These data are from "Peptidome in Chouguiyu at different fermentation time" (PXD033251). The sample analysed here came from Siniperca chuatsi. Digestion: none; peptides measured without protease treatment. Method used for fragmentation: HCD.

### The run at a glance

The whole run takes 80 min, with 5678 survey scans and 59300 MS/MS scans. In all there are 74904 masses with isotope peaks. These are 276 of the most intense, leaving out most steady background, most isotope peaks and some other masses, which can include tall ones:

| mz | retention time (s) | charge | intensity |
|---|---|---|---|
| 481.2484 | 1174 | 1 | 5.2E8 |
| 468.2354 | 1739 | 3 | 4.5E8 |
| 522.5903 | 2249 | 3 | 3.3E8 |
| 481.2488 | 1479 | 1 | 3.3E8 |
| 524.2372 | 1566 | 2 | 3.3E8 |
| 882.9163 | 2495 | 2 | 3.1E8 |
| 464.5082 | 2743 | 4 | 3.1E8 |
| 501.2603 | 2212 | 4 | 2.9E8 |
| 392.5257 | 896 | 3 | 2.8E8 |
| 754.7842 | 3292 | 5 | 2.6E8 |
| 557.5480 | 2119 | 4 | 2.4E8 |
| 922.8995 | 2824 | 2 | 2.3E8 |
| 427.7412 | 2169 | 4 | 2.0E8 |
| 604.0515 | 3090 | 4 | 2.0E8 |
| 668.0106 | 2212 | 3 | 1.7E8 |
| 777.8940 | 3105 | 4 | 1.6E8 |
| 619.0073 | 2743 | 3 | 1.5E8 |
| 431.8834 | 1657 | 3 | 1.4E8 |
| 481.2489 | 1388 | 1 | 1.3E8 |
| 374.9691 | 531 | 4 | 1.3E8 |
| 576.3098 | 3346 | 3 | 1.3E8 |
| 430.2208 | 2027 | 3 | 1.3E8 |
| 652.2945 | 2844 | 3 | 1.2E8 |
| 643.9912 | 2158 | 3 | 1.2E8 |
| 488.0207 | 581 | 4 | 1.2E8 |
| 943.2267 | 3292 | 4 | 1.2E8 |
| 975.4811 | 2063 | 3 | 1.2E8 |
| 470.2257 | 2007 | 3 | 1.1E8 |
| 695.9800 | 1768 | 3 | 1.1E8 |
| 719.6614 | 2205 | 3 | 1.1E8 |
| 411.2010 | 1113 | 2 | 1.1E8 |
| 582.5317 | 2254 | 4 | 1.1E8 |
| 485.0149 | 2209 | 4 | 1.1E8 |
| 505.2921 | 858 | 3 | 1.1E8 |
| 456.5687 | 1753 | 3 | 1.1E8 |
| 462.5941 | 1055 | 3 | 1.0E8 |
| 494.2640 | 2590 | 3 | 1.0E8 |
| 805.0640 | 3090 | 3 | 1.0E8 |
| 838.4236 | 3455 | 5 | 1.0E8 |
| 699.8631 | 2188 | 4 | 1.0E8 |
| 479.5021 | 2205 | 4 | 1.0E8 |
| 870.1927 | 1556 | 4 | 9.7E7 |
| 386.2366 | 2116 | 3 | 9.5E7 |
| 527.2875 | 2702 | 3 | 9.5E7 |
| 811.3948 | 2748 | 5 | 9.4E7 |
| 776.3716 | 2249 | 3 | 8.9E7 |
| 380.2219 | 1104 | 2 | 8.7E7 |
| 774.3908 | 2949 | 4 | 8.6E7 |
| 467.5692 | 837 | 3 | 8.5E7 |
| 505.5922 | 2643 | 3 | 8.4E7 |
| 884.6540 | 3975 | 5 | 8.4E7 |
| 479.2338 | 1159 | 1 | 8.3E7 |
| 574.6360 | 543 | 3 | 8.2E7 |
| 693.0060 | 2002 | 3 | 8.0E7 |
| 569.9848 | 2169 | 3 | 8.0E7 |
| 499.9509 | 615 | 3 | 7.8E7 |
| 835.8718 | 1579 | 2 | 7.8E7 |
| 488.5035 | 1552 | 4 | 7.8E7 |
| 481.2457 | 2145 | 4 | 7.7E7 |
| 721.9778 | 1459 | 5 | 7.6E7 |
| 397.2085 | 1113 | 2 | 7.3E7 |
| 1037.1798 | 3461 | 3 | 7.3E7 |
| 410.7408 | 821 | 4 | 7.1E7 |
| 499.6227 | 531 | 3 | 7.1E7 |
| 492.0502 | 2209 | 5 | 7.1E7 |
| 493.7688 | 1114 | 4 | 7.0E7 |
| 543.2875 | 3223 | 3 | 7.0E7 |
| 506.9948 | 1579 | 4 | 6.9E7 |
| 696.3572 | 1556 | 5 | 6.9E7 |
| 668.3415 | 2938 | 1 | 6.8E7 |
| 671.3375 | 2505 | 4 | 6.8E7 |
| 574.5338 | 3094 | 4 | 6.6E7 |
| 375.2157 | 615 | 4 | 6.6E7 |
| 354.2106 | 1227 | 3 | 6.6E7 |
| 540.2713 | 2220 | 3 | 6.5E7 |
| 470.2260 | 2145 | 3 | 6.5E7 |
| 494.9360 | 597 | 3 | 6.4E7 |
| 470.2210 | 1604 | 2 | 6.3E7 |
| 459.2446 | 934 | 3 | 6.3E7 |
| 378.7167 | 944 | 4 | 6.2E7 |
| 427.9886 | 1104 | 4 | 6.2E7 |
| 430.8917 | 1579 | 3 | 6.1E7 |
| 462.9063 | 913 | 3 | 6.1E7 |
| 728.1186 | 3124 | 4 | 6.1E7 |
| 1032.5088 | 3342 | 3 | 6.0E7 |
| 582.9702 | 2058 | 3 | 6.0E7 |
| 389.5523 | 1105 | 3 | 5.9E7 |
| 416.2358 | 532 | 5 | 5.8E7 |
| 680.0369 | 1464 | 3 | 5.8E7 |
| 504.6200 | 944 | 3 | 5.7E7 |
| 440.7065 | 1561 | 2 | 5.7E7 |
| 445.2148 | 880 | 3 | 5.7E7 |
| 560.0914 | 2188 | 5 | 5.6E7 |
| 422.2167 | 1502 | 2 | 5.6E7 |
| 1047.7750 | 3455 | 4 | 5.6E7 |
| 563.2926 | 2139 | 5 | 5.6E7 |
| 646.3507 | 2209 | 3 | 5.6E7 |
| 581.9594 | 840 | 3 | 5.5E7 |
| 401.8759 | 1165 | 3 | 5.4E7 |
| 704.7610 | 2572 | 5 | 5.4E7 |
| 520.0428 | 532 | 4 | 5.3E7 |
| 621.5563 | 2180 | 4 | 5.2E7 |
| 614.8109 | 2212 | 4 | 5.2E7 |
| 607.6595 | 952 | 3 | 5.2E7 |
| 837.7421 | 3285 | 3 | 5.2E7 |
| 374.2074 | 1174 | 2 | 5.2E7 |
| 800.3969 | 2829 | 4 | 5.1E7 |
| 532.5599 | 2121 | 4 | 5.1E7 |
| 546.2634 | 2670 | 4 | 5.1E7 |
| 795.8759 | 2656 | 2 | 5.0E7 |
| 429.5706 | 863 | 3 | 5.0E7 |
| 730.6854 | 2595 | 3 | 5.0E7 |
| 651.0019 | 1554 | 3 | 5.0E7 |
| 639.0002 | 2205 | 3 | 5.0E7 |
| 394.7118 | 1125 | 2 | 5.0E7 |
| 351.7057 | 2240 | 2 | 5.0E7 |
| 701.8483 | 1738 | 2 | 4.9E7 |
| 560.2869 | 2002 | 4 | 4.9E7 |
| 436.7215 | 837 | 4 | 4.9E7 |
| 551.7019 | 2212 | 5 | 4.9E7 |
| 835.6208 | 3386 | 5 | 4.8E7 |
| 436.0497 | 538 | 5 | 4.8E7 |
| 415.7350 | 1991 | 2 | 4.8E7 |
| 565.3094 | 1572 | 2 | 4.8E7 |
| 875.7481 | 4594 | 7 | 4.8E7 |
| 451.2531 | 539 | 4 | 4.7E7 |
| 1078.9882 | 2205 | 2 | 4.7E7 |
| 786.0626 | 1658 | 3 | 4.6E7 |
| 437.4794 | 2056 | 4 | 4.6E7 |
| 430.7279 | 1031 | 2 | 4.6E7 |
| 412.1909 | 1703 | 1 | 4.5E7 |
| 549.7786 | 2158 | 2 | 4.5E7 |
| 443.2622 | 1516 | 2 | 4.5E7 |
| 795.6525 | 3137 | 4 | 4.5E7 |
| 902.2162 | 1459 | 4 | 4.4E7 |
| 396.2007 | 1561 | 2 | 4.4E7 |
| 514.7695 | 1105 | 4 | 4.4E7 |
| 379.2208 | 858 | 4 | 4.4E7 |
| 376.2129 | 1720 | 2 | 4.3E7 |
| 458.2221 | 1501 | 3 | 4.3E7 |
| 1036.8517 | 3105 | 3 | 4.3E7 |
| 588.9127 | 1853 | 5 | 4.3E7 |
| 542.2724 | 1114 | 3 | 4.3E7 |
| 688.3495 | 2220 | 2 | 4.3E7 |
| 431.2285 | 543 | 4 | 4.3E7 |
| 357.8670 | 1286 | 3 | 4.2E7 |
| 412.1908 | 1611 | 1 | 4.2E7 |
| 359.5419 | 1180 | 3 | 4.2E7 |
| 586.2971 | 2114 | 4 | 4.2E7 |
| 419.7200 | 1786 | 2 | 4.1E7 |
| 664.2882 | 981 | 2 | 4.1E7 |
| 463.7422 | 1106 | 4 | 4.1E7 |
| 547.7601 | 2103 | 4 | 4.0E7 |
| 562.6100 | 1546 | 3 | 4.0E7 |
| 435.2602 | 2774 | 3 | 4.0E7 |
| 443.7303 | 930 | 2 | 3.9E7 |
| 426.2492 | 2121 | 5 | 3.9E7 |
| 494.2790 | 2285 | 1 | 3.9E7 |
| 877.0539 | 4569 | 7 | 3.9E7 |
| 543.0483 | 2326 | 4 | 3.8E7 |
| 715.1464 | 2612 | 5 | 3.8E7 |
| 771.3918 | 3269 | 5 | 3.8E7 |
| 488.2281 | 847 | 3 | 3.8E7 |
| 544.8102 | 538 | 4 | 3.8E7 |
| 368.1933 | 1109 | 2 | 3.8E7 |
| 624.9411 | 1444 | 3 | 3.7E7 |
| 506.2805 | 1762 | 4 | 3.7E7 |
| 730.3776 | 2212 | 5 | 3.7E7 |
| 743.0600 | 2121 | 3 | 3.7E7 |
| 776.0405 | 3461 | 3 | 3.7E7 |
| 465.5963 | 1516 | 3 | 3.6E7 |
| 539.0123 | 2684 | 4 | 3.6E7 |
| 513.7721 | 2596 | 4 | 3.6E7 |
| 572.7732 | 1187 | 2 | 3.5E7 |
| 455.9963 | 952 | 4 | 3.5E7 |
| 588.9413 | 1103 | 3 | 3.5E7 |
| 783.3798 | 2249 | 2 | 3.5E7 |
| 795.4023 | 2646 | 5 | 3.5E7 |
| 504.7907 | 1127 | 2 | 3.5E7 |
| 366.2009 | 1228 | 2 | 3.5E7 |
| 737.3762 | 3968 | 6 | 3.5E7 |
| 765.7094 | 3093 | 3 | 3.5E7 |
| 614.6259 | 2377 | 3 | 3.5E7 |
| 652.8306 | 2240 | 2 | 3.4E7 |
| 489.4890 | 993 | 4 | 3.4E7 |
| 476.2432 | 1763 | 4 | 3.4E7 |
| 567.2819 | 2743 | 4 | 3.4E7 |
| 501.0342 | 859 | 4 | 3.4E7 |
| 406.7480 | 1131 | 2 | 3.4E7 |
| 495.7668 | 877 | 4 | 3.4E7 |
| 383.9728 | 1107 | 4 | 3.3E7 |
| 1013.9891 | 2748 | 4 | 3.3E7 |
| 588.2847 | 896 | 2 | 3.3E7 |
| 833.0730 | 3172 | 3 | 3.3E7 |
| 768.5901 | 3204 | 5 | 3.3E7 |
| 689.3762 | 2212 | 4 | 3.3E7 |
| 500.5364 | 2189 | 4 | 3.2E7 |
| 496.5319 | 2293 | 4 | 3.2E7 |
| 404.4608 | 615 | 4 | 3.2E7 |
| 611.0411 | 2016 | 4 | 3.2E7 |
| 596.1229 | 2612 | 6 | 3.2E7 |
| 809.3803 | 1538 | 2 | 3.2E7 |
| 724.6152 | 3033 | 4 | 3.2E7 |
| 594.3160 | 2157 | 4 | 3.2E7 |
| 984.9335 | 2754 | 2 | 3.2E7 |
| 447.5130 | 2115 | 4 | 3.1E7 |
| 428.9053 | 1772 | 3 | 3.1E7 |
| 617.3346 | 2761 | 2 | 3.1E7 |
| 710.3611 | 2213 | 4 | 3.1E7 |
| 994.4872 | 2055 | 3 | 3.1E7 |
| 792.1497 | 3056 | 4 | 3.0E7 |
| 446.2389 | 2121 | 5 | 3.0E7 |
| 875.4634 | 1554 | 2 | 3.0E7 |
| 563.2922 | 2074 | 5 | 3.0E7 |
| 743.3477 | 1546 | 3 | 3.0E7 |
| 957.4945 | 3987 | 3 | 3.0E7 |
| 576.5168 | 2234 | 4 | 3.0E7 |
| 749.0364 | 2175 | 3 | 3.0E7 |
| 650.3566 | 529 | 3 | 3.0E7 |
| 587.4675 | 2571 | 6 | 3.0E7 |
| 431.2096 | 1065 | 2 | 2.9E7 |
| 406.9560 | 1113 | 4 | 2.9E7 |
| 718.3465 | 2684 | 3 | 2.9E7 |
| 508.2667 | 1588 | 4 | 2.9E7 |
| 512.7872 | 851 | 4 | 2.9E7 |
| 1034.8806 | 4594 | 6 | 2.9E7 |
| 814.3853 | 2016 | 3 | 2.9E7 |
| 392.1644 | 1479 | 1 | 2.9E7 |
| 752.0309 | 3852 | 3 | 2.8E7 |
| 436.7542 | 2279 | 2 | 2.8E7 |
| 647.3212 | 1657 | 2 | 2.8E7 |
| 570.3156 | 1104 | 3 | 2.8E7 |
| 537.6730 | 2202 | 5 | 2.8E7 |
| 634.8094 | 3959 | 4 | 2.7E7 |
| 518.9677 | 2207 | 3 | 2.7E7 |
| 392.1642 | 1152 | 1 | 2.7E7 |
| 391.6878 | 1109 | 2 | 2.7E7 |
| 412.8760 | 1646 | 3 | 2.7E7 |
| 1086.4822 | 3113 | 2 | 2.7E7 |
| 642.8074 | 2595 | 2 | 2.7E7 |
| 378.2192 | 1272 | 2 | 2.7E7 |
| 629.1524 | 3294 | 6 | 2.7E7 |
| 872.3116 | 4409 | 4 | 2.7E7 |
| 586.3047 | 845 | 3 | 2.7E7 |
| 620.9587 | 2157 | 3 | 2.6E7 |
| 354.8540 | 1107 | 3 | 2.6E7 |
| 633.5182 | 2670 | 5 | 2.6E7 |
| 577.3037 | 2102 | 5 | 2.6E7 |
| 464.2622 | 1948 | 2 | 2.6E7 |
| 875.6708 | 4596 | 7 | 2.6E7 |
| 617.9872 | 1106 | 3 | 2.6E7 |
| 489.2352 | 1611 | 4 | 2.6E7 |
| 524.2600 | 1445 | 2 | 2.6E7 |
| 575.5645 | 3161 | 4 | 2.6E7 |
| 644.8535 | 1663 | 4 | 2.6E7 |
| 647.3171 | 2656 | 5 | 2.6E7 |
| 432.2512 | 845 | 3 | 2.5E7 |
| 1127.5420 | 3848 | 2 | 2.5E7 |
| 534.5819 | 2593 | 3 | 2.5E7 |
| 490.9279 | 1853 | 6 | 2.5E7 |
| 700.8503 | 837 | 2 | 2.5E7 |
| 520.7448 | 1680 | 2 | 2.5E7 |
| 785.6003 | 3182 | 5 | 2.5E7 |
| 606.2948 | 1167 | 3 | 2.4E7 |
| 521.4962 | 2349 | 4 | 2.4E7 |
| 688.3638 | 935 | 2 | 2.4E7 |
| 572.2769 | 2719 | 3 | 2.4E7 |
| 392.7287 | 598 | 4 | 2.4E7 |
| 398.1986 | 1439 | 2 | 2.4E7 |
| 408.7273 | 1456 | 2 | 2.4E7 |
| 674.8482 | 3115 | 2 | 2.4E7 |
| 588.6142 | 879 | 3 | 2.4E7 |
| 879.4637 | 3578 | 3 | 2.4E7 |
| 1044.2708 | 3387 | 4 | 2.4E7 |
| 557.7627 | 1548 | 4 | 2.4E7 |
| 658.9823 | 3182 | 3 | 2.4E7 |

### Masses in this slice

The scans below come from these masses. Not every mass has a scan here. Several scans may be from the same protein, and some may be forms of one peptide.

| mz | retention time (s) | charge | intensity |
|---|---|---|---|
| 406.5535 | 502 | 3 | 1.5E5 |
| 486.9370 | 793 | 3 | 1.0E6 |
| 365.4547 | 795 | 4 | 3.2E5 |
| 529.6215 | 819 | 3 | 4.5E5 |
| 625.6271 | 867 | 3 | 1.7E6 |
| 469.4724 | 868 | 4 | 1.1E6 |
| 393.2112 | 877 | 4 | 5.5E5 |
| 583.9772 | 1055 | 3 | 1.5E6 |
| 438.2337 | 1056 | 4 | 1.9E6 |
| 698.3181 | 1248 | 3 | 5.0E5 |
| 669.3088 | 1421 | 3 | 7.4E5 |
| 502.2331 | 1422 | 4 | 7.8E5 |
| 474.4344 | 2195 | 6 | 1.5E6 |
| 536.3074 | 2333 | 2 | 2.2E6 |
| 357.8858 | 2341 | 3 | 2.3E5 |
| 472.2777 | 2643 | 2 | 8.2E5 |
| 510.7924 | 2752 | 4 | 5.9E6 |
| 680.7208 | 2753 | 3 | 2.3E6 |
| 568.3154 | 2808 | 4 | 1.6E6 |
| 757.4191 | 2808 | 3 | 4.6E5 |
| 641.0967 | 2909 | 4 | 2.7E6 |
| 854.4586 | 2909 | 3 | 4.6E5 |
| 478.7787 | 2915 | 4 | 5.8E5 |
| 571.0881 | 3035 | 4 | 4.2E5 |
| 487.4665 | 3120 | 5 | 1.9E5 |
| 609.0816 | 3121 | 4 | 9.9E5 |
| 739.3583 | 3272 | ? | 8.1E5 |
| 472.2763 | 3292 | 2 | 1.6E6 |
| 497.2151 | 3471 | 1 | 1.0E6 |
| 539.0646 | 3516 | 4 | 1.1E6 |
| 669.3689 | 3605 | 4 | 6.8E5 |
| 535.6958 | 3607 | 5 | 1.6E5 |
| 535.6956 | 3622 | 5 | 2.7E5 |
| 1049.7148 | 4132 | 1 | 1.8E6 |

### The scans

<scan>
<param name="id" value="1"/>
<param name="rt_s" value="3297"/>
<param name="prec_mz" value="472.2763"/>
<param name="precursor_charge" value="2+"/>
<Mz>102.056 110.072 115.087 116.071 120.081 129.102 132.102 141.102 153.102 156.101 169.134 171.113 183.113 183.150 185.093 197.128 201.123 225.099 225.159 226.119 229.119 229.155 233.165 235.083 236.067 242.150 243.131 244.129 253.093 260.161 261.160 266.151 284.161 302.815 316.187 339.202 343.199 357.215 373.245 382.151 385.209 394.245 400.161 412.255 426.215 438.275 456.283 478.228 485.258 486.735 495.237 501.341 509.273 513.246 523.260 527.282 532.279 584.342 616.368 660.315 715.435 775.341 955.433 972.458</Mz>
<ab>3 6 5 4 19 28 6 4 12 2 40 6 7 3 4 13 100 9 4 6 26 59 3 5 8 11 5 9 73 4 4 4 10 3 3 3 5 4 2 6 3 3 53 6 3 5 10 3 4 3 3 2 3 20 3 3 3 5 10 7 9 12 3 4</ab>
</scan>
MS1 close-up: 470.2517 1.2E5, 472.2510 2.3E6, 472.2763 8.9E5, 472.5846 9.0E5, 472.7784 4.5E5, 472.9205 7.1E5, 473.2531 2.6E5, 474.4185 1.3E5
Assignments: 132.102: y1, 201.123: a2, 229.119: b2, 242.150: y2-18, 243.131: y2-17, 260.161: y2, 343.199: internal VDK, 357.215: internal DKL, 373.245: y3, 456.283: internal LVDK, 501.341: y4, 616.368: y5, 715.435: y6
Interpretation: DLVDKLQL (confidence 0.99)

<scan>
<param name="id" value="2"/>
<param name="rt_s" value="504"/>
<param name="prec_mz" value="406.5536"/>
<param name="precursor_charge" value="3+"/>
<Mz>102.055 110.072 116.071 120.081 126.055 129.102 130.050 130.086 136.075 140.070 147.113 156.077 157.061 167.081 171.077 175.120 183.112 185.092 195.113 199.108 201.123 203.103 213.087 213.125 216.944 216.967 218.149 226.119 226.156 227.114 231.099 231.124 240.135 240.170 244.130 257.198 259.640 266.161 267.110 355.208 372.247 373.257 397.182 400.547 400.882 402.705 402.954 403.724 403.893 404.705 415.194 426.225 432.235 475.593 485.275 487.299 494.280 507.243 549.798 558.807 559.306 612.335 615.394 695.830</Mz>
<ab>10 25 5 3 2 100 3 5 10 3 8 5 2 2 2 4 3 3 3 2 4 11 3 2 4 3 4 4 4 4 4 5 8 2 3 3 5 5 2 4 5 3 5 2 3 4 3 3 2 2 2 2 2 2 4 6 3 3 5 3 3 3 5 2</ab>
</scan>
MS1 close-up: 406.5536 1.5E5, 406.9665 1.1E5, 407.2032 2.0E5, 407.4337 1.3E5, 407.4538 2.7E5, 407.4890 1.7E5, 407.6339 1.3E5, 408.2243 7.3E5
Assignments: 102.055: immonium E, 175.120: y1, 203.103: a2, 213.087: b2-18, 231.099: b2, 372.247: y6^2, 373.257: y3, 400.547: p-18^3, 400.882: p-17^3, 485.275: y8-18^2, 487.299: y4, 494.280: y8^2, 549.798: y9-18^2, 558.807: y9^2, 559.306: y9^2 M+1, 615.394: y5
Interpretation: TEEDKKNVVR (confidence 0.98)

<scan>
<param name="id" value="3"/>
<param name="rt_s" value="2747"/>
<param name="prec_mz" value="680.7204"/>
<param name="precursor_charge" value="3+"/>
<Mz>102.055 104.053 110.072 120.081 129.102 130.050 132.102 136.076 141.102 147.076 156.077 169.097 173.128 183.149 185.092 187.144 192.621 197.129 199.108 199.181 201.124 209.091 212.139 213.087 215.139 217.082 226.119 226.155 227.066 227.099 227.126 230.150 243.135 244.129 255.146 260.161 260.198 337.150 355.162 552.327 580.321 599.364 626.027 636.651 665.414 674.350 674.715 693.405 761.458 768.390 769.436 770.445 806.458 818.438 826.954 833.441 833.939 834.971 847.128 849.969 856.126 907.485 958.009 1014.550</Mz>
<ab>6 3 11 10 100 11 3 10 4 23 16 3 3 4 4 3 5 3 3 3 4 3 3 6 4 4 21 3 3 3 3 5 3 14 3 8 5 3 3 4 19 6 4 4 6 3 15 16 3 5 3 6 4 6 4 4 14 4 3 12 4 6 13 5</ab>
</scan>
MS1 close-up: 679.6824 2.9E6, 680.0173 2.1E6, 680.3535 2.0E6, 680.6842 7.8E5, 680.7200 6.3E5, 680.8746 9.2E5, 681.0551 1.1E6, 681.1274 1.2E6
Assignments: 102.055: a1, 130.050: y1-17, 147.076: y1, 217.082: a2, 227.066: b2-18, 243.135: y2-17, 260.161: y2, 355.162: b3-18, 599.364: y15^3, 674.715: p-18^3, 769.436: b13^2, 770.445: y13^2, 818.438: b14-17^2, 826.954: b14^2
Interpretation: EDKKNVVRLQDLVDKLQ (confidence 0.90)

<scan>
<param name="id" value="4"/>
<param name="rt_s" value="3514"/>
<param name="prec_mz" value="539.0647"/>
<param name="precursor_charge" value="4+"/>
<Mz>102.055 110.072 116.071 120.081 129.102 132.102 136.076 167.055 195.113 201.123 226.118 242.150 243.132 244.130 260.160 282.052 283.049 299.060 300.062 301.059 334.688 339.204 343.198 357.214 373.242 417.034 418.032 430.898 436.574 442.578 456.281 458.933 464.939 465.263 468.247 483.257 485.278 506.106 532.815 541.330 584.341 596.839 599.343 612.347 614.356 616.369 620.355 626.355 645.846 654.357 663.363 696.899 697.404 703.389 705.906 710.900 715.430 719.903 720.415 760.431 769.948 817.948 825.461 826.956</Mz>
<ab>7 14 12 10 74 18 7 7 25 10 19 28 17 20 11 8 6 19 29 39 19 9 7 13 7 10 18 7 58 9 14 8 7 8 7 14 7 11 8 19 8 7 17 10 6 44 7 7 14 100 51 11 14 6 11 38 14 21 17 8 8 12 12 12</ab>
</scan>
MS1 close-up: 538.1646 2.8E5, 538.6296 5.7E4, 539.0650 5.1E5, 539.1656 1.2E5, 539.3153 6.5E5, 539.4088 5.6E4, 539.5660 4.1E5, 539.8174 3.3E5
Against scan 3, this peptide measures about 113.09 Da heavier. Recurring here: scan 3's b14^2. Shifted by that mass: that scan's y1 to 260.160 (y2 here), y2 to 373.242 (y3 here).
Assignments: 102.055: a1, 132.102: y1, 242.150: y2-18, 243.132: y2-17, 260.160: y2, 343.198: internal VDK, 357.214: internal DKL, 373.242: y3, 442.578: b11^3, 456.281: internal LVDK, 483.257: b4-18, 485.278: b8^2, 532.815: b9-18^2, 584.341: y10-17^2, 596.839: b10-18^2, 599.343: y5-17, 616.369: y5, 654.357: b11-18^2, 663.363: b11^2, 710.900: b12-18^2, 715.430: y6, 719.903: b12^2, 760.431: b13-18^2, 817.948: b14-18^2, 826.956: b14^2
Interpretation: EDKKNVVRLQDLVDKLQL (confidence 0.90)

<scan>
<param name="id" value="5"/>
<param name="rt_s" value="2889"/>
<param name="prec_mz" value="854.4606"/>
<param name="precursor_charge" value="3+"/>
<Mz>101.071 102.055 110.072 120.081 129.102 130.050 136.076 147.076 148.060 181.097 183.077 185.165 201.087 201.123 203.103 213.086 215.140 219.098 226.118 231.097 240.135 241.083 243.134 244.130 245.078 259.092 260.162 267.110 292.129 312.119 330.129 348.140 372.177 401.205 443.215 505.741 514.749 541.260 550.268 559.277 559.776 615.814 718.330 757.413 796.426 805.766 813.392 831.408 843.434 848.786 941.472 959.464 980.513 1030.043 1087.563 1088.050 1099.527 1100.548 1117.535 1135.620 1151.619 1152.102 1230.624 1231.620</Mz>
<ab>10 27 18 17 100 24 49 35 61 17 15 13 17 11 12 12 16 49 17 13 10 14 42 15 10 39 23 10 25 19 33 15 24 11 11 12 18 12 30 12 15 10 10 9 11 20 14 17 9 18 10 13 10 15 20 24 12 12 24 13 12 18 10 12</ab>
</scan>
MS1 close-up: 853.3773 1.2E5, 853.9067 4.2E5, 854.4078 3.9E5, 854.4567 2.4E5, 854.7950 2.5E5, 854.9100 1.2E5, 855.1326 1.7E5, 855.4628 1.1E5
Compared with scan 3, the neutral mass is about 521.22 Da heavier. The peaks in common include scan 3's y1 and y2. Shifted by that mass, divided by the ion's charge: that scan's b13^2 to 1030.043 (b17^2 here), b14^2 to 1087.563 (b18^2 here).
Assignments: 101.071: immonium Q, 102.055: immonium E, 130.050: y1-17, 136.076: immonium Y, 147.076: y1, 243.134: y2-17, 260.162: y2, 292.129: b2, 443.215: internal DLVD, 757.413: y19^3, 848.786: p-17^3, 980.513: b16^2, 1030.043: b17^2, 1087.563: b18^2, 1135.620: y19^2, 1151.619: b19^2
Interpretation: YQTEEDKKNVVRLQDLVDKLQ (confidence 0.90)

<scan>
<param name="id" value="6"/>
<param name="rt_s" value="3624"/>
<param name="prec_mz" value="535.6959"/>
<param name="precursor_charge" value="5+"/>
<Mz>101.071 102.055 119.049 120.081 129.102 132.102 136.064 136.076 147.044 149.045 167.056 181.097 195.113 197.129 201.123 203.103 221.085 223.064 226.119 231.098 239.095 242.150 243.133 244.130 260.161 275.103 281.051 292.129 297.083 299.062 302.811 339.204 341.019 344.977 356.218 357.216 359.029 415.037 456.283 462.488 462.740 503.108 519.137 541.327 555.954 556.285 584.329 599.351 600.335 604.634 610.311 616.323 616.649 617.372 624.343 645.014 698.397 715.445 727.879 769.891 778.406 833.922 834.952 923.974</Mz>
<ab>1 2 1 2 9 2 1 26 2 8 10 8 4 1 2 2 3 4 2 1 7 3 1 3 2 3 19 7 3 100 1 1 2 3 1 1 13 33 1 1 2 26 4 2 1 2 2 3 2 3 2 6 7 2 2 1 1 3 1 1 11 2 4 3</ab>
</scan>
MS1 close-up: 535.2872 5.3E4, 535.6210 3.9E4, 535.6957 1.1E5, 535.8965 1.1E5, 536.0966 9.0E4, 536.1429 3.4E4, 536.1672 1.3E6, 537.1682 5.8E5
Against scan 4, the neutral mass is about 521.21 Da heavier. The peaks in common include scan 4's y1, y2 and y6. Moved by the same mass, divided by the ion's charge: that scan's b11^2 to 923.974 (b15^2 here), b11^3 to 616.323 (b15^3 here).
Assignments: 101.071: immonium Q, 102.055: immonium E, 132.102: y1, 136.076: immonium Y, 242.150: y2-18, 243.133: y2-17, 260.161: y2, 275.103: b2-17, 292.129: b2, 356.218: y3-17, 584.329: y10-17^2, 599.351: y5-17, 616.323: b15^3, 698.397: y6-17, 715.445: y6, 923.974: b15^2
Interpretation: YQTEEDKKNVVRLQDLVDKLQL (confidence 0.60)

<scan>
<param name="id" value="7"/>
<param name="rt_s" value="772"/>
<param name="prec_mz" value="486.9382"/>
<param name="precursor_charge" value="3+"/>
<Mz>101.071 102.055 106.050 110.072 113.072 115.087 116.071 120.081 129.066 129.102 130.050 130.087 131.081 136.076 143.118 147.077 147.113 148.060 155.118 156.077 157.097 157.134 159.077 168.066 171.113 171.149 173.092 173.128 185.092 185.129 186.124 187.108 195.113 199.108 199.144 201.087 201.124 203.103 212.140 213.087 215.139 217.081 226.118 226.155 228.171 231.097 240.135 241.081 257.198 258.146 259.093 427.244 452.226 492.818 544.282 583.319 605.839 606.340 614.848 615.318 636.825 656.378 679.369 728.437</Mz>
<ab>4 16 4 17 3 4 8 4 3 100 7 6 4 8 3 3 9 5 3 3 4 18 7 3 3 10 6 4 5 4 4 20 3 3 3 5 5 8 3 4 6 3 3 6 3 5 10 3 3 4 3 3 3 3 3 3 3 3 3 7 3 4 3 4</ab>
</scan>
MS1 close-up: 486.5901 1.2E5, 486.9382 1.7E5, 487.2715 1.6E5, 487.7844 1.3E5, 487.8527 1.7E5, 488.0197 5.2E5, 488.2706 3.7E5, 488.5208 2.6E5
Relative to scan 2, this peptide measures about 241.15 Da heavier. Recurring here: scan 2's b2. Moved by the same mass, divided by the ion's charge: that scan's y4 to 728.437 (y6 here), y6^2 to 492.818 (y8^2 here), y8^2 to 614.848 (y10^2 here), y9^2 to 679.369 (y11^2 here).
Assignments: 101.071: immonium Q, 102.055: immonium E, 129.066: y1-18, 130.050: y1-17, 147.077: y1, 203.103: a2, 213.087: b2-18, 231.097: b2, 492.818: y8^2, 605.839: y10-18^2, 606.340: y10-17^2, 614.848: y10^2, 679.369: y11^2, 728.437: y6
Interpretation: TEEDKKNVVRLQ (confidence 0.90)

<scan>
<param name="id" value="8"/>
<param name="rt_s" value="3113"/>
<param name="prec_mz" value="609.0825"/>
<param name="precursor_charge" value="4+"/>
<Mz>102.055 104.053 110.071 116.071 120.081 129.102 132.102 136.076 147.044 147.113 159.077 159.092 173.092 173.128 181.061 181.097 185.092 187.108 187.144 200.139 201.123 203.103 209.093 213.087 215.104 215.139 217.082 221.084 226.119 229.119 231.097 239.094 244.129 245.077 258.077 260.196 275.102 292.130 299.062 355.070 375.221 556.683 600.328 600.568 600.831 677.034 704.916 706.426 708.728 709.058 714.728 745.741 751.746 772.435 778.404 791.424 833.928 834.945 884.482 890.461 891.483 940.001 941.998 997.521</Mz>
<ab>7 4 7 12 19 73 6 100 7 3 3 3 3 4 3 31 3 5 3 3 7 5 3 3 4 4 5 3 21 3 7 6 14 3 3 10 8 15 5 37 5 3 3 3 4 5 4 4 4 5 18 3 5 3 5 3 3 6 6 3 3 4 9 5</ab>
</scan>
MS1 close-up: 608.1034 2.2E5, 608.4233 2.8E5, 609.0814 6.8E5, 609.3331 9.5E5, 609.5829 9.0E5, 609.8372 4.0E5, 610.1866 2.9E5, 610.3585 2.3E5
Against scan 5, this peptide measures about 128.06 Da lighter. Recurring here: scan 5's b2. Moved by the same mass, divided by the ion's charge: that scan's y2 to 132.102 (y1 here), y19^3 to 714.728 (y18^3 here).
Assignments: 102.055: immonium E, 132.102: y1, 136.076: immonium Y, 260.196: y2, 275.102: b2-17, 292.130: b2, 375.221: y3, 556.683: y14^3, 706.426: y12^2, 714.728: y18^3
Interpretation: YQTEEDKKNVVRLQDLVDKL (confidence 0.90)

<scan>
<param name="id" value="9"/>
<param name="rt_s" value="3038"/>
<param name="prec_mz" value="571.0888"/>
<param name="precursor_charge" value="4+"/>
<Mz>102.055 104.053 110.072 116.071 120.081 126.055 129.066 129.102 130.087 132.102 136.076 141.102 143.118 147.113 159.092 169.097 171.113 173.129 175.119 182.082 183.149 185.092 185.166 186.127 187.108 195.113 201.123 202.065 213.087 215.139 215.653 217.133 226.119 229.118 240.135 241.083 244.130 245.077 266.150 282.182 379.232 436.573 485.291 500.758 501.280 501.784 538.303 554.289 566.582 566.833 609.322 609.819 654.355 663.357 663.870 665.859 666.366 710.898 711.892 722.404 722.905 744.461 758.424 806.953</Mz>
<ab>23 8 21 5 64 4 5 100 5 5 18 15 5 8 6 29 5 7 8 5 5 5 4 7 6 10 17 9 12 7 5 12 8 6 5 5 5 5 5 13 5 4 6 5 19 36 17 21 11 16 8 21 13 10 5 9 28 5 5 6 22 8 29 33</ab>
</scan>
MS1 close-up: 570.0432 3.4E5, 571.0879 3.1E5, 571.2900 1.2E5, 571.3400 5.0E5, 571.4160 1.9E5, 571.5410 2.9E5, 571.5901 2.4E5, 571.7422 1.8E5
Assignments: 102.055: a1, 129.102: y1-18, 130.087: y1-17, 147.113: y1, 245.077: b2, 566.582: p-18^4, 566.833: p-17^4, 654.355: b11-18^2, 663.357: b11^2, 710.898: b12-18^2, 744.461: y6
Interpretation: EDKKNVVRLQDLVDKLQLK (confidence 0.60)

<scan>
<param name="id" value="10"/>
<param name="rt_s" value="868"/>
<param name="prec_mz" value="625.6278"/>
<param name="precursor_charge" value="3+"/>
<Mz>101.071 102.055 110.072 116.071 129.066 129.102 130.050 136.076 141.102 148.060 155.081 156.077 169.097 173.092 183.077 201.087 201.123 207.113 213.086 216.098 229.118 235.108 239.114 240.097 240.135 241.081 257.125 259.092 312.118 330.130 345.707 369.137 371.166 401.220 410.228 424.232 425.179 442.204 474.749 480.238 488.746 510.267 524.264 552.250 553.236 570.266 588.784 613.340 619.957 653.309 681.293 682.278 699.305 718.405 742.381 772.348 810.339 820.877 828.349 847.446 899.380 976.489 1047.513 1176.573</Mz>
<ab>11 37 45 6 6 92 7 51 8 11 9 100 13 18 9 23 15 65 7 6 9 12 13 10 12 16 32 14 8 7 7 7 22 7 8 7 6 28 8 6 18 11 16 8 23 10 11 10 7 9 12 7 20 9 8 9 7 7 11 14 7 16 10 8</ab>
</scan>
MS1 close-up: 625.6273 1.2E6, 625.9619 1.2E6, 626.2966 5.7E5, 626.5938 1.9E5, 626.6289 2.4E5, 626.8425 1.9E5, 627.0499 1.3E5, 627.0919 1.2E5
Assignments: 101.071: immonium Q, 102.055: immonium E, 110.072: immonium H, 129.066: y2^2, 136.076: immonium Y, 156.077: y1, 173.092: internal AE-28, 183.077: internal AE-18, 201.087: internal AE, 207.113: a2, 216.098: internal NT, 235.108: b2, 239.114: y2-18, 241.081: internal EE-18, 257.125: y2, 259.092: internal EE, 312.118: internal AEE-18, 330.130: internal AEE, 371.166: y3, 424.232: b7^2, 425.179: y4-17, 442.204: y4, 480.238: b8-17^2, 488.746: b8^2, 524.264: b9^2, 552.250: y5-18, 553.236: y5-17, 570.266: y5, 588.784: b10^2, 619.957: p-17^3, 653.309: b11^2, 681.293: y6-18, 682.278: y6-17, 699.305: y6, 718.405: b6, 810.339: y7-18, 820.877: y14^2, 828.349: y7, 847.446: b7, 899.380: y8, 976.489: b8, 1047.513: b9, 1176.573: b10
Interpretation: AYKRQAEEAEEQANTH (confidence 0.99)

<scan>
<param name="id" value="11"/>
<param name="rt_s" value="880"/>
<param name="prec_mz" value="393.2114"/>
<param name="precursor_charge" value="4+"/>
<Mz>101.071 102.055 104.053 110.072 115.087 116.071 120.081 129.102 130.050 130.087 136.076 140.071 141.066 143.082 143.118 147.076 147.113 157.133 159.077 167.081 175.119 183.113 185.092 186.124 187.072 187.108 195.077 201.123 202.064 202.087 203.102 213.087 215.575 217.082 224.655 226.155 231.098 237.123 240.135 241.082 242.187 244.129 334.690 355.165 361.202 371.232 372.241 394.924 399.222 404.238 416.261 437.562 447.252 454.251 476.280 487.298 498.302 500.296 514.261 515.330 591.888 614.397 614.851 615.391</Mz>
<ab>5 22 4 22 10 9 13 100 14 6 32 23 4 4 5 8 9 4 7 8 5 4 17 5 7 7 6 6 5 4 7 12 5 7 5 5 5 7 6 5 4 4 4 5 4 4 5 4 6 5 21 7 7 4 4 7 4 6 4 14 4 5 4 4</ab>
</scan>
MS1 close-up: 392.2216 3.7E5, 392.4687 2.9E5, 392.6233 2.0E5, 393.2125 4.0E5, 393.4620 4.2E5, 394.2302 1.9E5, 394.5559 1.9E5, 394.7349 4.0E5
Assignments: 101.071: immonium Q, 102.055: immonium E, 130.050: y1-17, 147.076: y1, 185.092: a2, 195.077: b2-18, 213.087: b2, 416.261: y3, 437.562: b11^3, 498.302: y4-17, 515.330: y4, 614.397: y5, 614.851: y10^2
Interpretation: [Gln->pyro-Glu]-QTEEDKKNVVRLQ (confidence 0.99)

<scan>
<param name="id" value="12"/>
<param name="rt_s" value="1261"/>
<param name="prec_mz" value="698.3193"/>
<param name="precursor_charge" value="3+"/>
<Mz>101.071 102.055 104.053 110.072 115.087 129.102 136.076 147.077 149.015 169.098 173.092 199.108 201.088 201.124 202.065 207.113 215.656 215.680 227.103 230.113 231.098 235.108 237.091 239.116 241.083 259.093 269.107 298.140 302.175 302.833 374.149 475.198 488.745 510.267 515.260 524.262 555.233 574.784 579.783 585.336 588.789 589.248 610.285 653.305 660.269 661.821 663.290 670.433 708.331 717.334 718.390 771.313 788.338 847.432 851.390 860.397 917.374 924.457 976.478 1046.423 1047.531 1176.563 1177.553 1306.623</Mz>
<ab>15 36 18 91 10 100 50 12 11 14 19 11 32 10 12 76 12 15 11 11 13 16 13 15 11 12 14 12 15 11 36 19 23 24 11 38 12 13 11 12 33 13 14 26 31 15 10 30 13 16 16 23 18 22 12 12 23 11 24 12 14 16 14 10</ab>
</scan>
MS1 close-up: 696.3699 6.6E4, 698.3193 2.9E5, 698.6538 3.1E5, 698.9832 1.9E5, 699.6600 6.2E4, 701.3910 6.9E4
Relative to scan 10, this peptide measures about 218.07 Da heavier. Shared peaks include that scan's b7, b8, b8^2, b9, b9^2, b10, b10^2 and b11^2. Moved by the same mass: scan 10's y1 to 374.149 (y3 here), y2 to 475.198 (y4 here), y3 to 589.248 (y5 here), y4 to 660.269 (y6 here), y5 to 788.338 (y7 here).
Assignments: 101.071: immonium Q, 102.055: immonium E, 104.053: immonium M, 110.072: immonium H, 136.076: immonium Y, 173.092: internal AE-28, 201.088: internal AE, 207.113: a2, 231.098: internal EE-28, 235.108: b2, 237.091: y2, 239.116: internal TH, 241.083: internal EE-18, 259.093: internal EE, 269.107: internal HM, 374.149: y3, 475.198: y4, 488.745: b8^2, 515.260: b9-18^2, 524.262: b9^2, 579.783: b10-18^2, 588.789: b10^2, 589.248: y5, 653.305: b11^2, 660.269: y6, 708.331: b12-18^2, 717.334: b12^2, 718.390: b6, 771.313: y7-17, 788.338: y7, 847.432: b7, 851.390: b15-18^2, 860.397: b15^2, 917.374: y8, 976.478: b8, 1046.423: y9, 1047.531: b9, 1176.563: b10
Interpretation: AYKRQAEEAEEQANTHMS (confidence 0.99)

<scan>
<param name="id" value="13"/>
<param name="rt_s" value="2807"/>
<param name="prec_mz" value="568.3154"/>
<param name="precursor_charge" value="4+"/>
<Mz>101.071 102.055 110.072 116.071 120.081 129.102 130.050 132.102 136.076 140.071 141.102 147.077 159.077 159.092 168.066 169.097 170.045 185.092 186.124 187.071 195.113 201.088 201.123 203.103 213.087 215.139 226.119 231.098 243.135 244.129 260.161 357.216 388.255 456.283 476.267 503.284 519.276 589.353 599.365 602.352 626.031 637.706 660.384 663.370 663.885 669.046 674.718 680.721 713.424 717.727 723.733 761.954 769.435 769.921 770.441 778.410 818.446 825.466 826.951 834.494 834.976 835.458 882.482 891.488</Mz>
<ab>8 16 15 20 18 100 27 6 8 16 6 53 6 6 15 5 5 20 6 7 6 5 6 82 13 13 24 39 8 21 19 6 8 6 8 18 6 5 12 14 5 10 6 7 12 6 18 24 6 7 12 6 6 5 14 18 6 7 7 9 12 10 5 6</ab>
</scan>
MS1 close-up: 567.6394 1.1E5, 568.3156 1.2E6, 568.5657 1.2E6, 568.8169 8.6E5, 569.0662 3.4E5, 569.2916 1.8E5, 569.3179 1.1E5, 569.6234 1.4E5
Against scan 3, the neutral mass is about 230.09 Da heavier. Shared peaks include scan 3's y1, y2, y13^2 and y15^3.
Assignments: 101.071: immonium Q, 102.055: immonium E, 130.050: y1-17, 147.077: y1, 203.103: a2, 213.087: b2-18, 231.098: b2, 243.135: y2-17, 244.129: internal DK, 260.161: y2, 357.216: internal DKL, 388.255: y3, 456.283: internal LVDK, 503.284: y4, 519.276: b13^3, 599.365: y15^3, 602.352: y5, 637.706: y16^3, 663.885: y11^2, 680.721: y17^3, 713.424: y12^2, 723.733: y18^3, 770.441: y13^2, 778.410: b13^2, 834.494: y14^2
Interpretation: TEEDKKNVVRLQDLVDKLQ (confidence 0.99)

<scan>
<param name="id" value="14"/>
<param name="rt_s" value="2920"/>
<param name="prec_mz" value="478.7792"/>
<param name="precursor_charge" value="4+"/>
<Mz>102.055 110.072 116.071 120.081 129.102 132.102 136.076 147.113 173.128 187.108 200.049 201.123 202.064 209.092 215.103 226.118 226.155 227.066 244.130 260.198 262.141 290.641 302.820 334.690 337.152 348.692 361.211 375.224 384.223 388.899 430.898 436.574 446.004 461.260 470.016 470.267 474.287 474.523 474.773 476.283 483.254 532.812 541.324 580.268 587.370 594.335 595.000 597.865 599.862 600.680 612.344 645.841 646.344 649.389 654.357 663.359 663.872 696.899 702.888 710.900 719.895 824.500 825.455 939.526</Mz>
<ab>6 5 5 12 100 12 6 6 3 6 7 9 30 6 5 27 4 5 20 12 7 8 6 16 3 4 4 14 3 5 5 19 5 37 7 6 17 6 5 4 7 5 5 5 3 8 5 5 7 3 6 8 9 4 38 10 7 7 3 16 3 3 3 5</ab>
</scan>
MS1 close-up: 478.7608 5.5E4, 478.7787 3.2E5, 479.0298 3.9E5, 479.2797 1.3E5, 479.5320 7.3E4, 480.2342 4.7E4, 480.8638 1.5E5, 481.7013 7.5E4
Relative to scan 4, the neutral mass is about 241.14 Da lighter. Shared peaks include scan 4's b11^2, b12^2 and y1. Shifted by that mass: scan 4's y5 to 375.224 (y3 here), y6 to 474.287 (y4 here).
Assignments: 102.055: a1, 132.102: y1, 227.066: b2-18, 260.198: y2, 348.692: b6-18^2, 375.224: y3, 474.287: y4, 474.523: p-17^4, 474.773: p-17^4 M+1, 483.254: b4-18, 532.812: b9-18^2, 541.324: y9-18^2, 587.370: y5, 594.335: b15^3, 599.862: y10^2, 649.389: y11^2, 654.357: b11-18^2, 663.359: b11^2, 710.900: b12-18^2, 719.895: b12^2
Interpretation: EDKKNVVRLQDLVDKL (confidence 0.90)

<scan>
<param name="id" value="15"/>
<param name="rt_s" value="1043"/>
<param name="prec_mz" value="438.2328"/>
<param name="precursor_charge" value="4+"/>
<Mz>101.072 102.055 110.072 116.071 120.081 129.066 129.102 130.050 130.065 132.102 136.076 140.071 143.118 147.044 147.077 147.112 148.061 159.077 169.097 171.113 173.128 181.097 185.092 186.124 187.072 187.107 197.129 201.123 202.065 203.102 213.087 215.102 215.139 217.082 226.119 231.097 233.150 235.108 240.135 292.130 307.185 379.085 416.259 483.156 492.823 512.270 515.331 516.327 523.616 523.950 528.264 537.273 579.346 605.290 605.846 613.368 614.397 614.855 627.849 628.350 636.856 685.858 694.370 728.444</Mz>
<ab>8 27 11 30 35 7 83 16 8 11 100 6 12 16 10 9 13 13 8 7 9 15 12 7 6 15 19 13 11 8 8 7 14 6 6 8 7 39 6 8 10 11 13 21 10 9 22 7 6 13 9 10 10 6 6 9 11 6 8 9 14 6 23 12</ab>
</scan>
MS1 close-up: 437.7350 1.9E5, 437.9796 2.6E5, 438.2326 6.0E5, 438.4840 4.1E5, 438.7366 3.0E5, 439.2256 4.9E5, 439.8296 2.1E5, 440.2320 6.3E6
Against scan 7, the neutral mass is about 291.11 Da heavier. Recurring here: scan 7's y1, y6, y8^2 and y10^2.
Assignments: 101.072: immonium Q, 102.055: immonium E, 129.066: y1-18, 130.050: y1-17, 136.076: immonium Y, 147.077: y1, 292.130: b2, 416.259: y3, 492.823: y8^2, 515.331: y4, 605.846: y10-18^2, 614.397: y5, 614.855: y10^2, 728.444: y6
Interpretation: YQTEEDKKNVVRLQ (confidence 0.99)

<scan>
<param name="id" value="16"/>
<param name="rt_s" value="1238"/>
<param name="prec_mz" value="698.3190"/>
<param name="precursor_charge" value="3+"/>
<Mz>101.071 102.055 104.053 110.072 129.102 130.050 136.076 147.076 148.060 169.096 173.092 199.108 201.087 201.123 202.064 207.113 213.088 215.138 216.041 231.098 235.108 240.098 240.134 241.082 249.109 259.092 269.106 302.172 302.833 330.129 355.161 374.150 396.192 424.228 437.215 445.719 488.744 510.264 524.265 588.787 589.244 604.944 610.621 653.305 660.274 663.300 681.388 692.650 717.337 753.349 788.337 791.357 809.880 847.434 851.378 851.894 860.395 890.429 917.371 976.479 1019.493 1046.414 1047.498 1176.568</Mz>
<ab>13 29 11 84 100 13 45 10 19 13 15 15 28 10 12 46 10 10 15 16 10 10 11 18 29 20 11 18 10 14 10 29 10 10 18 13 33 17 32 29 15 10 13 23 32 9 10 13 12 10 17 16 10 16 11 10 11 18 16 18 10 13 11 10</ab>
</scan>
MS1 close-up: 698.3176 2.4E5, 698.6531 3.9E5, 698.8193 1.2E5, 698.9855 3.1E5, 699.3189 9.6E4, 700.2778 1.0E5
The same precursor as scan 12 and at about the same time. Shared peaks include scan 12's b12^2, b15^2, y3, y5, y6, y7, y8 and y9.
Assignments: 101.071: immonium Q, 102.055: immonium E, 104.053: immonium M, 110.072: immonium H, 136.076: immonium Y, 173.092: internal AE-28, 201.087: internal AE, 207.113: a2, 231.098: internal EE-28, 235.108: b2, 241.082: internal EE-18, 259.092: internal EE, 269.106: internal HM, 330.129: internal AEE, 374.150: y3, 424.228: b7^2, 488.744: b8^2, 524.265: b9^2, 588.787: b10^2, 589.244: y5, 653.305: b11^2, 660.274: y6, 692.650: p-17^3, 717.337: b12^2, 788.337: y7, 809.880: b14^2, 847.434: b7, 851.378: b15-18^2, 851.894: b15-17^2, 860.395: b15^2, 917.371: y8, 976.479: b8, 1046.414: y9, 1176.568: b10
Interpretation: AYKRQAEEAEEQANTHMS (confidence 0.99)

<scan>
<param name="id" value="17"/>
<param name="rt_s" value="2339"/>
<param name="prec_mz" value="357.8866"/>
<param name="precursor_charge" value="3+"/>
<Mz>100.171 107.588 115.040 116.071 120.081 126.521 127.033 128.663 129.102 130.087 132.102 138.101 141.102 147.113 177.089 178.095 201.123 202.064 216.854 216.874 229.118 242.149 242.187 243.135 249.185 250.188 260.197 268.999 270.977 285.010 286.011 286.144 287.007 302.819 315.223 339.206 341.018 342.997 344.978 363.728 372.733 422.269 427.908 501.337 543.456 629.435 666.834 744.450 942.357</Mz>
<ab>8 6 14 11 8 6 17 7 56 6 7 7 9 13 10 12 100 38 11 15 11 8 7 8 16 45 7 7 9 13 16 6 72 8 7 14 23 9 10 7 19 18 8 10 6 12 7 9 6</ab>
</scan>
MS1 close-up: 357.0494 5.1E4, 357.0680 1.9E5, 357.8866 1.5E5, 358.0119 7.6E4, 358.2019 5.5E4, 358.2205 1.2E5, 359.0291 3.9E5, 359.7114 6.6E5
Relative to scan 1, the neutral mass is about 128.10 Da heavier. The peaks in common include scan 1's b2. Moved by the same mass: that scan's y1 to 260.197 (y2 here), y3 to 501.337 (y4 here), y4 to 629.435 (y5 here).
Assignments: 129.102: y1-18, 130.087: y1-17, 147.113: y1, 201.123: a2, 229.118: b2, 242.187: y2-18, 260.197: y2, 315.223: y5^2, 363.728: y6-18^2, 372.733: y6^2, 422.269: y7^2, 501.337: y4, 629.435: y5
Interpretation: DLVDKLQLK (confidence 0.99)

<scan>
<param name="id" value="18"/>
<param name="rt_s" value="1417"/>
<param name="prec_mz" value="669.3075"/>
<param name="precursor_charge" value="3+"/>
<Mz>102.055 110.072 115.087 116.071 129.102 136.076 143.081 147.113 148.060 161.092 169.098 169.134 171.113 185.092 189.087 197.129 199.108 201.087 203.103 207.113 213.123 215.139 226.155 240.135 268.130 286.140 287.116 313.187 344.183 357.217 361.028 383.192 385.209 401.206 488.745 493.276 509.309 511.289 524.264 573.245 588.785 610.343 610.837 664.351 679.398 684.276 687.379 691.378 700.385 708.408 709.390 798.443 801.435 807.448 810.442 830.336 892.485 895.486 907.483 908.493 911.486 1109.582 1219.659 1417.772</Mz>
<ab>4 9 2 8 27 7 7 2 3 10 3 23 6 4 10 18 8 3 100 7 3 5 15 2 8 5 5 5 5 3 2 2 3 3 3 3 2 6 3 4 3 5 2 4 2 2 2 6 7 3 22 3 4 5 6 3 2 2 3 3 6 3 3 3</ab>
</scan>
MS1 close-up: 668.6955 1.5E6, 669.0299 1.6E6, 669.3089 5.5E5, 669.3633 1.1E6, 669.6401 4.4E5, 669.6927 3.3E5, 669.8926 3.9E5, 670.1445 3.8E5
Relative to scan 16, the neutral mass is about 87.03 Da lighter. The peaks in common include that scan's b8^2, b9^2 and b10^2. Moved by the same mass: that scan's y3 to 287.116 (y2 here), y6 to 573.245 (y5 here).
Assignments: 102.055: immonium E, 110.072: immonium H, 136.076: immonium Y, 207.113: a2, 287.116: y2, 488.745: b8^2, 524.264: b9^2, 573.245: y5, 588.785: b10^2, 684.276: y6-17, 700.385: b6-18
Interpretation: AYKRQAEEAEEQANTHM (confidence 0.90)

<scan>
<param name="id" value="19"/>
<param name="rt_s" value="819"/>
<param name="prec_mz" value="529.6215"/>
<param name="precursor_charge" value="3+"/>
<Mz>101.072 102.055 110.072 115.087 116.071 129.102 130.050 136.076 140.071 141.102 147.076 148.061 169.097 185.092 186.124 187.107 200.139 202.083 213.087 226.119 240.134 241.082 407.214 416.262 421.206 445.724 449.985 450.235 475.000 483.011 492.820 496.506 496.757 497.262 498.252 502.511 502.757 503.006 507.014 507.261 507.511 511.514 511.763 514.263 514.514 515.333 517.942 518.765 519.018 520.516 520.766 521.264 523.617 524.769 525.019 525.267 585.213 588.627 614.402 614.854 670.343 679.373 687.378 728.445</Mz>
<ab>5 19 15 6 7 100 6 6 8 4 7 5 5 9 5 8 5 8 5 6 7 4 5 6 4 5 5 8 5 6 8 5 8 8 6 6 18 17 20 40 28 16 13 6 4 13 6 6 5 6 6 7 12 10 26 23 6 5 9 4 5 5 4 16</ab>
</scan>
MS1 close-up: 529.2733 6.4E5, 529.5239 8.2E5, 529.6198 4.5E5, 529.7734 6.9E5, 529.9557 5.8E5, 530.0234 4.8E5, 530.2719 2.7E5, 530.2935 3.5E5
Against scan 11, the neutral mass is about 17.03 Da heavier. Shared peaks include that scan's y1, y3, y4, y5 and y10^2.
Assignments: 101.072: a1, 102.055: immonium E, 130.050: y1-17, 147.076: y1, 213.087: b2-17, 416.262: y3, 421.206: b7-18^2, 492.820: y8^2, 515.333: y4, 523.617: p-18^3, 585.213: b5-18, 614.402: y5, 614.854: y10^2, 679.373: y11^2, 728.445: y6
Interpretation: QTEEDKKNVVRLQ (confidence 0.99)

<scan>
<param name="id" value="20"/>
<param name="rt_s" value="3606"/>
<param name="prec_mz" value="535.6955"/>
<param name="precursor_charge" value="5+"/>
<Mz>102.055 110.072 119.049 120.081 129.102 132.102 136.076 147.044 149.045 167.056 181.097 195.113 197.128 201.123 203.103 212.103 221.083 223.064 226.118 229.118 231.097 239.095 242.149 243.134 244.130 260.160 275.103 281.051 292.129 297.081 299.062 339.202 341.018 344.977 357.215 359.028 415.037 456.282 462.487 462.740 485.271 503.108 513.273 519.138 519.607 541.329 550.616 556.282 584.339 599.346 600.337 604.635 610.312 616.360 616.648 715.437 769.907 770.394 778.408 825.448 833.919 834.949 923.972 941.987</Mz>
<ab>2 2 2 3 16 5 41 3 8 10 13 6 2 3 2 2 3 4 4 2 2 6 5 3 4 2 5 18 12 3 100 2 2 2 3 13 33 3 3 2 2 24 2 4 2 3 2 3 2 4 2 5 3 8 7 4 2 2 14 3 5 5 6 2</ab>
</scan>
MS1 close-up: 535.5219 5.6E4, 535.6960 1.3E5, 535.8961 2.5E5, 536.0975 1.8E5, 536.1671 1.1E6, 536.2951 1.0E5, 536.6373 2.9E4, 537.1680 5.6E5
Against scan 8, the neutral mass is about 241.14 Da heavier. The peaks in common include scan 8's b2 and y1. Shifted by that mass: scan 8's y3 to 616.360 (y5 here).
Assignments: 102.055: immonium E, 132.102: y1, 136.076: immonium Y, 242.149: y2-18, 243.134: y2-17, 260.160: y2, 275.103: b2-17, 292.129: b2, 584.339: y10-17^2, 599.346: y5-17, 616.360: y5, 715.437: y6, 923.972: b15^2
Interpretation: YQTEEDKKNVVRLQDLVDKLQL (confidence 0.90)

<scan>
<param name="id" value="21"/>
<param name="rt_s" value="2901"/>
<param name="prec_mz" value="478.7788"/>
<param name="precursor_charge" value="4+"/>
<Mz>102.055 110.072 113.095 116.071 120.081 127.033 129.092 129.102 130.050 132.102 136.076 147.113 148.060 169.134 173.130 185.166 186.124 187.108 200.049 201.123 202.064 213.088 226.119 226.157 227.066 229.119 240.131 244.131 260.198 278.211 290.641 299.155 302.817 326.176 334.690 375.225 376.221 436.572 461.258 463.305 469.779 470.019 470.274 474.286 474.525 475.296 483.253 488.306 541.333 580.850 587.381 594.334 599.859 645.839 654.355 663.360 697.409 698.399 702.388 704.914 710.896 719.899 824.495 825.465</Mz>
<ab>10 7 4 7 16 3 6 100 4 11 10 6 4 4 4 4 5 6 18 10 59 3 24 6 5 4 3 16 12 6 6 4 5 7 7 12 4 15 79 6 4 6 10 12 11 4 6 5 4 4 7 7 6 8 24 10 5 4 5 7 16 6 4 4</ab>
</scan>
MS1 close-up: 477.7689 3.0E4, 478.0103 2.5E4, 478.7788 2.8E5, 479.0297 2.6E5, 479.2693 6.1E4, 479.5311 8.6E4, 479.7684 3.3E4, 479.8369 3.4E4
Same precursor as scan 14 and at about the same time. The peaks in common include scan 14's b12^2, b15^3, y1, y2, y3, y4, y5 and y10^2.
Assignments: 102.055: a1, 132.102: y1, 227.066: b2-18, 260.198: y2, 299.155: b5-18^2, 375.225: y3, 474.286: y4, 474.525: p-17^4, 483.253: b4-18, 587.381: y5, 594.334: b15^3, 599.859: y10^2, 654.355: b11-18^2, 663.360: b11^2, 697.409: y12-18^2, 710.896: b12-18^2, 719.899: b12^2
Interpretation: EDKKNVVRLQDLVDKL (confidence 0.90)

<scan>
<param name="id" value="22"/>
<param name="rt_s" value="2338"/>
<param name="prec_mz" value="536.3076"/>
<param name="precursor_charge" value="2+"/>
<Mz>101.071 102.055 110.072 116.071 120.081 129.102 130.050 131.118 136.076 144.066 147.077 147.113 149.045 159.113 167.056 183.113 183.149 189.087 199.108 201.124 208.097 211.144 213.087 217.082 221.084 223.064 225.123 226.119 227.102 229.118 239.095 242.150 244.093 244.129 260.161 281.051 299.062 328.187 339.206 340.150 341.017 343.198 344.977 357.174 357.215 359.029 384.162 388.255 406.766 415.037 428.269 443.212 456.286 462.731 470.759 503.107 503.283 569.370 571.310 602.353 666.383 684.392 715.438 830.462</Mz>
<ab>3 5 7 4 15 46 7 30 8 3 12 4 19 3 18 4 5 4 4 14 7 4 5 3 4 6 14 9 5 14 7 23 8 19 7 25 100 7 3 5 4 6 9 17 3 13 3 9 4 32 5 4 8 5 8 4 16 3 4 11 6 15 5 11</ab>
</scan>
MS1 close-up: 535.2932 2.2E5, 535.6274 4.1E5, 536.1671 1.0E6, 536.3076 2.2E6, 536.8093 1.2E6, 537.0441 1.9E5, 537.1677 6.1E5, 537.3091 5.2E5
Relative to scan 13, this peptide measures about 1198.63 Da lighter. The peaks in common include that scan's y1, y2, y3, y4 and y5.
Assignments: 101.071: immonium Q, 130.050: y1-17, 147.077: y1, 225.123: b2-17, 242.150: b2, 260.161: y2, 328.187: internal DLV, 340.150: b3-17, 343.198: internal VDK, 357.174: b3, 357.215: internal DKL, 388.255: y3, 443.212: internal DLVD, 470.759: y8-18^2, 503.283: y4, 602.353: y5, 715.438: y6, 830.462: y7
Interpretation: LQDLVDKLQ (confidence 0.99)

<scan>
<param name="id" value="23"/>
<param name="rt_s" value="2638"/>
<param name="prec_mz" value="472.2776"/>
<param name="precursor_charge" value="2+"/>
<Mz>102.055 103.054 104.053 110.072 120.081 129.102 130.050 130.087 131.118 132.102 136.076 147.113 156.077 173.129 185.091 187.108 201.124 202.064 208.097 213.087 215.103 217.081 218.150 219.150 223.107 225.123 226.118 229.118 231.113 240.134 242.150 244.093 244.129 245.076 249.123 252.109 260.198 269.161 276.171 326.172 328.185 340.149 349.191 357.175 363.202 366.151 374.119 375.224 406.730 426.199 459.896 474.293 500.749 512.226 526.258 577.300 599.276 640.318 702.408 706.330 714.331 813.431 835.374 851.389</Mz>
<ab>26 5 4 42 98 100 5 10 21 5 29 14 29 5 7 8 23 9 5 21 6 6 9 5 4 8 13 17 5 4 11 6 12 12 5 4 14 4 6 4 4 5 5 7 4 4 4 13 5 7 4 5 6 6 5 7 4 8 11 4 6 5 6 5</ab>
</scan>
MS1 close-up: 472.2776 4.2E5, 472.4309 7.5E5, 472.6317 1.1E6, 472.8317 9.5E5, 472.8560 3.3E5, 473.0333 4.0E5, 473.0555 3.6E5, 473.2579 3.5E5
Relative to scan 22, the neutral mass is about 128.06 Da lighter. Recurring here: that scan's b2 and b3. Moved by the same mass: scan 22's y2 to 132.102 (y1 here), y3 to 260.198 (y2 here), y4 to 375.224 (y3 here), y5 to 474.293 (y4 here), y7 to 702.408 (y6 here).
Assignments: 132.102: y1, 225.123: b2-17, 242.150: b2, 260.198: y2, 340.149: b3-17, 357.175: b3, 375.224: y3, 406.730: b7^2, 474.293: y4, 702.408: y6, 813.431: y7-17
Interpretation: LQDLVDKL (confidence 0.90)

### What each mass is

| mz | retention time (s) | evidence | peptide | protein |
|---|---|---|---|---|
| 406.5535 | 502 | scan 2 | TEEDKKNVVR | Fast skeletal muscle myosin heavy chain isoform 3 (G0YU50) |
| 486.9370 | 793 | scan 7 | TEEDKKNVVRLQ | Fast skeletal muscle myosin heavy chain isoform 3 (G0YU50) |
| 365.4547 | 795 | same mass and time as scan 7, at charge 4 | TEEDKKNVVRLQ | Fast skeletal muscle myosin heavy chain isoform 3 (G0YU50) |
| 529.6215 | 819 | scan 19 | QTEEDKKNVVRLQ | Fast skeletal muscle myosin heavy chain isoform 3 (G0YU50) |
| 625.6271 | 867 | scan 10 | AYKRQAEEAEEQANTH | Fast skeletal muscle myosin heavy chain isoform 3 (G0YU50) |
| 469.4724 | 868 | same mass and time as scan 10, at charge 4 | AYKRQAEEAEEQANTH | Fast skeletal muscle myosin heavy chain isoform 3 (G0YU50) |
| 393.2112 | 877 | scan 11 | [Gln->pyro-Glu]-QTEEDKKNVVRLQ | Fast skeletal muscle myosin heavy chain isoform 3 (G0YU50) |
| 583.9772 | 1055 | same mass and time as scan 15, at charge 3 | YQTEEDKKNVVRLQ | Fast skeletal muscle myosin heavy chain isoform 3 (G0YU50) |
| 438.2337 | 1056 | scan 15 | YQTEEDKKNVVRLQ | Fast skeletal muscle myosin heavy chain isoform 3 (G0YU50) |
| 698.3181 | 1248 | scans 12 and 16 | AYKRQAEEAEEQANTHMS | Fast skeletal muscle myosin heavy chain isoform 3 (G0YU50) |
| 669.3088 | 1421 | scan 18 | AYKRQAEEAEEQANTHM | Fast skeletal muscle myosin heavy chain isoform 3 (G0YU50) |
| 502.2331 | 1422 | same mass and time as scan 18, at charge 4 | AYKRQAEEAEEQANTHM | Fast skeletal muscle myosin heavy chain isoform 3 (G0YU50) |
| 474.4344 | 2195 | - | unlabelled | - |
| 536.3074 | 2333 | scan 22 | LQDLVDKLQ | Fast skeletal muscle myosin heavy chain isoform 3 (G0YU50) |
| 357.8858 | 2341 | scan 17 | DLVDKLQLK | Fast skeletal muscle myosin heavy chain isoform 3 (G0YU50) |
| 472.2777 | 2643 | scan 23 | LQDLVDKL | Fast skeletal muscle myosin heavy chain isoform 3 (G0YU50) |
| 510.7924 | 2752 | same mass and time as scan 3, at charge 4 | EDKKNVVRLQDLVDKLQ | Fast skeletal muscle myosin heavy chain isoform 3 (G0YU50) |
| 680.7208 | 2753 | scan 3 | EDKKNVVRLQDLVDKLQ | Fast skeletal muscle myosin heavy chain isoform 3 (G0YU50) |
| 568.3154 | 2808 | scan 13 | TEEDKKNVVRLQDLVDKLQ | Fast skeletal muscle myosin heavy chain isoform 3 (G0YU50) |
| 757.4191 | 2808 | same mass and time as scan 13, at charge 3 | TEEDKKNVVRLQDLVDKLQ | Fast skeletal muscle myosin heavy chain isoform 3 (G0YU50) |
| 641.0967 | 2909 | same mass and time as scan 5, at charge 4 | YQTEEDKKNVVRLQDLVDKLQ | Fast skeletal muscle myosin heavy chain isoform 3 (G0YU50) |
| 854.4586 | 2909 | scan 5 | YQTEEDKKNVVRLQDLVDKLQ | Fast skeletal muscle myosin heavy chain isoform 3 (G0YU50) |
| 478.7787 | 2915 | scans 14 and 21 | EDKKNVVRLQDLVDKL | Fast skeletal muscle myosin heavy chain isoform 3 (G0YU50) |
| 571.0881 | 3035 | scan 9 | EDKKNVVRLQDLVDKLQLK (uncertain) | Fast skeletal muscle myosin heavy chain isoform 3 (G0YU50), if the peptide is right |
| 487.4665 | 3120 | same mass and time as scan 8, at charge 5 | YQTEEDKKNVVRLQDLVDKL | Fast skeletal muscle myosin heavy chain isoform 3 (G0YU50) |
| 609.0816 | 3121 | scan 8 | YQTEEDKKNVVRLQDLVDKL | Fast skeletal muscle myosin heavy chain isoform 3 (G0YU50) |
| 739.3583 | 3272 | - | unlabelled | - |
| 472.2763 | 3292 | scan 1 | DLVDKLQL | Fast skeletal muscle myosin heavy chain isoform 3 (G0YU50) |
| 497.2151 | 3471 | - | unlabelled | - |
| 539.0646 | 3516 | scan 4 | EDKKNVVRLQDLVDKLQL | Fast skeletal muscle myosin heavy chain isoform 3 (G0YU50) |
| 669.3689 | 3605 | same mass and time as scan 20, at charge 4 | YQTEEDKKNVVRLQDLVDKLQL | Fast skeletal muscle myosin heavy chain isoform 3 (G0YU50) |
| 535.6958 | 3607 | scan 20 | YQTEEDKKNVVRLQDLVDKLQL | Fast skeletal muscle myosin heavy chain isoform 3 (G0YU50) |
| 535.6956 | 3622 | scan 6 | YQTEEDKKNVVRLQDLVDKLQL (uncertain) | Fast skeletal muscle myosin heavy chain isoform 3 (G0YU50), if the peptide is right |
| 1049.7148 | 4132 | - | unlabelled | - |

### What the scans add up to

- Scans 1, 2, 3, 4, 5, 7, 8, 10, 11, 12, 13, 14, 15, 16, 17, 18, 19, 20, 21, 22 and 23: 18 peptides of Fast skeletal muscle myosin heavy chain isoform 3 (G0YU50, Siniperca chuatsi). These scans cover residues 1855-1877 and 1880-1897 of its 1937 residues. Scans 6 and 9 may belong here too.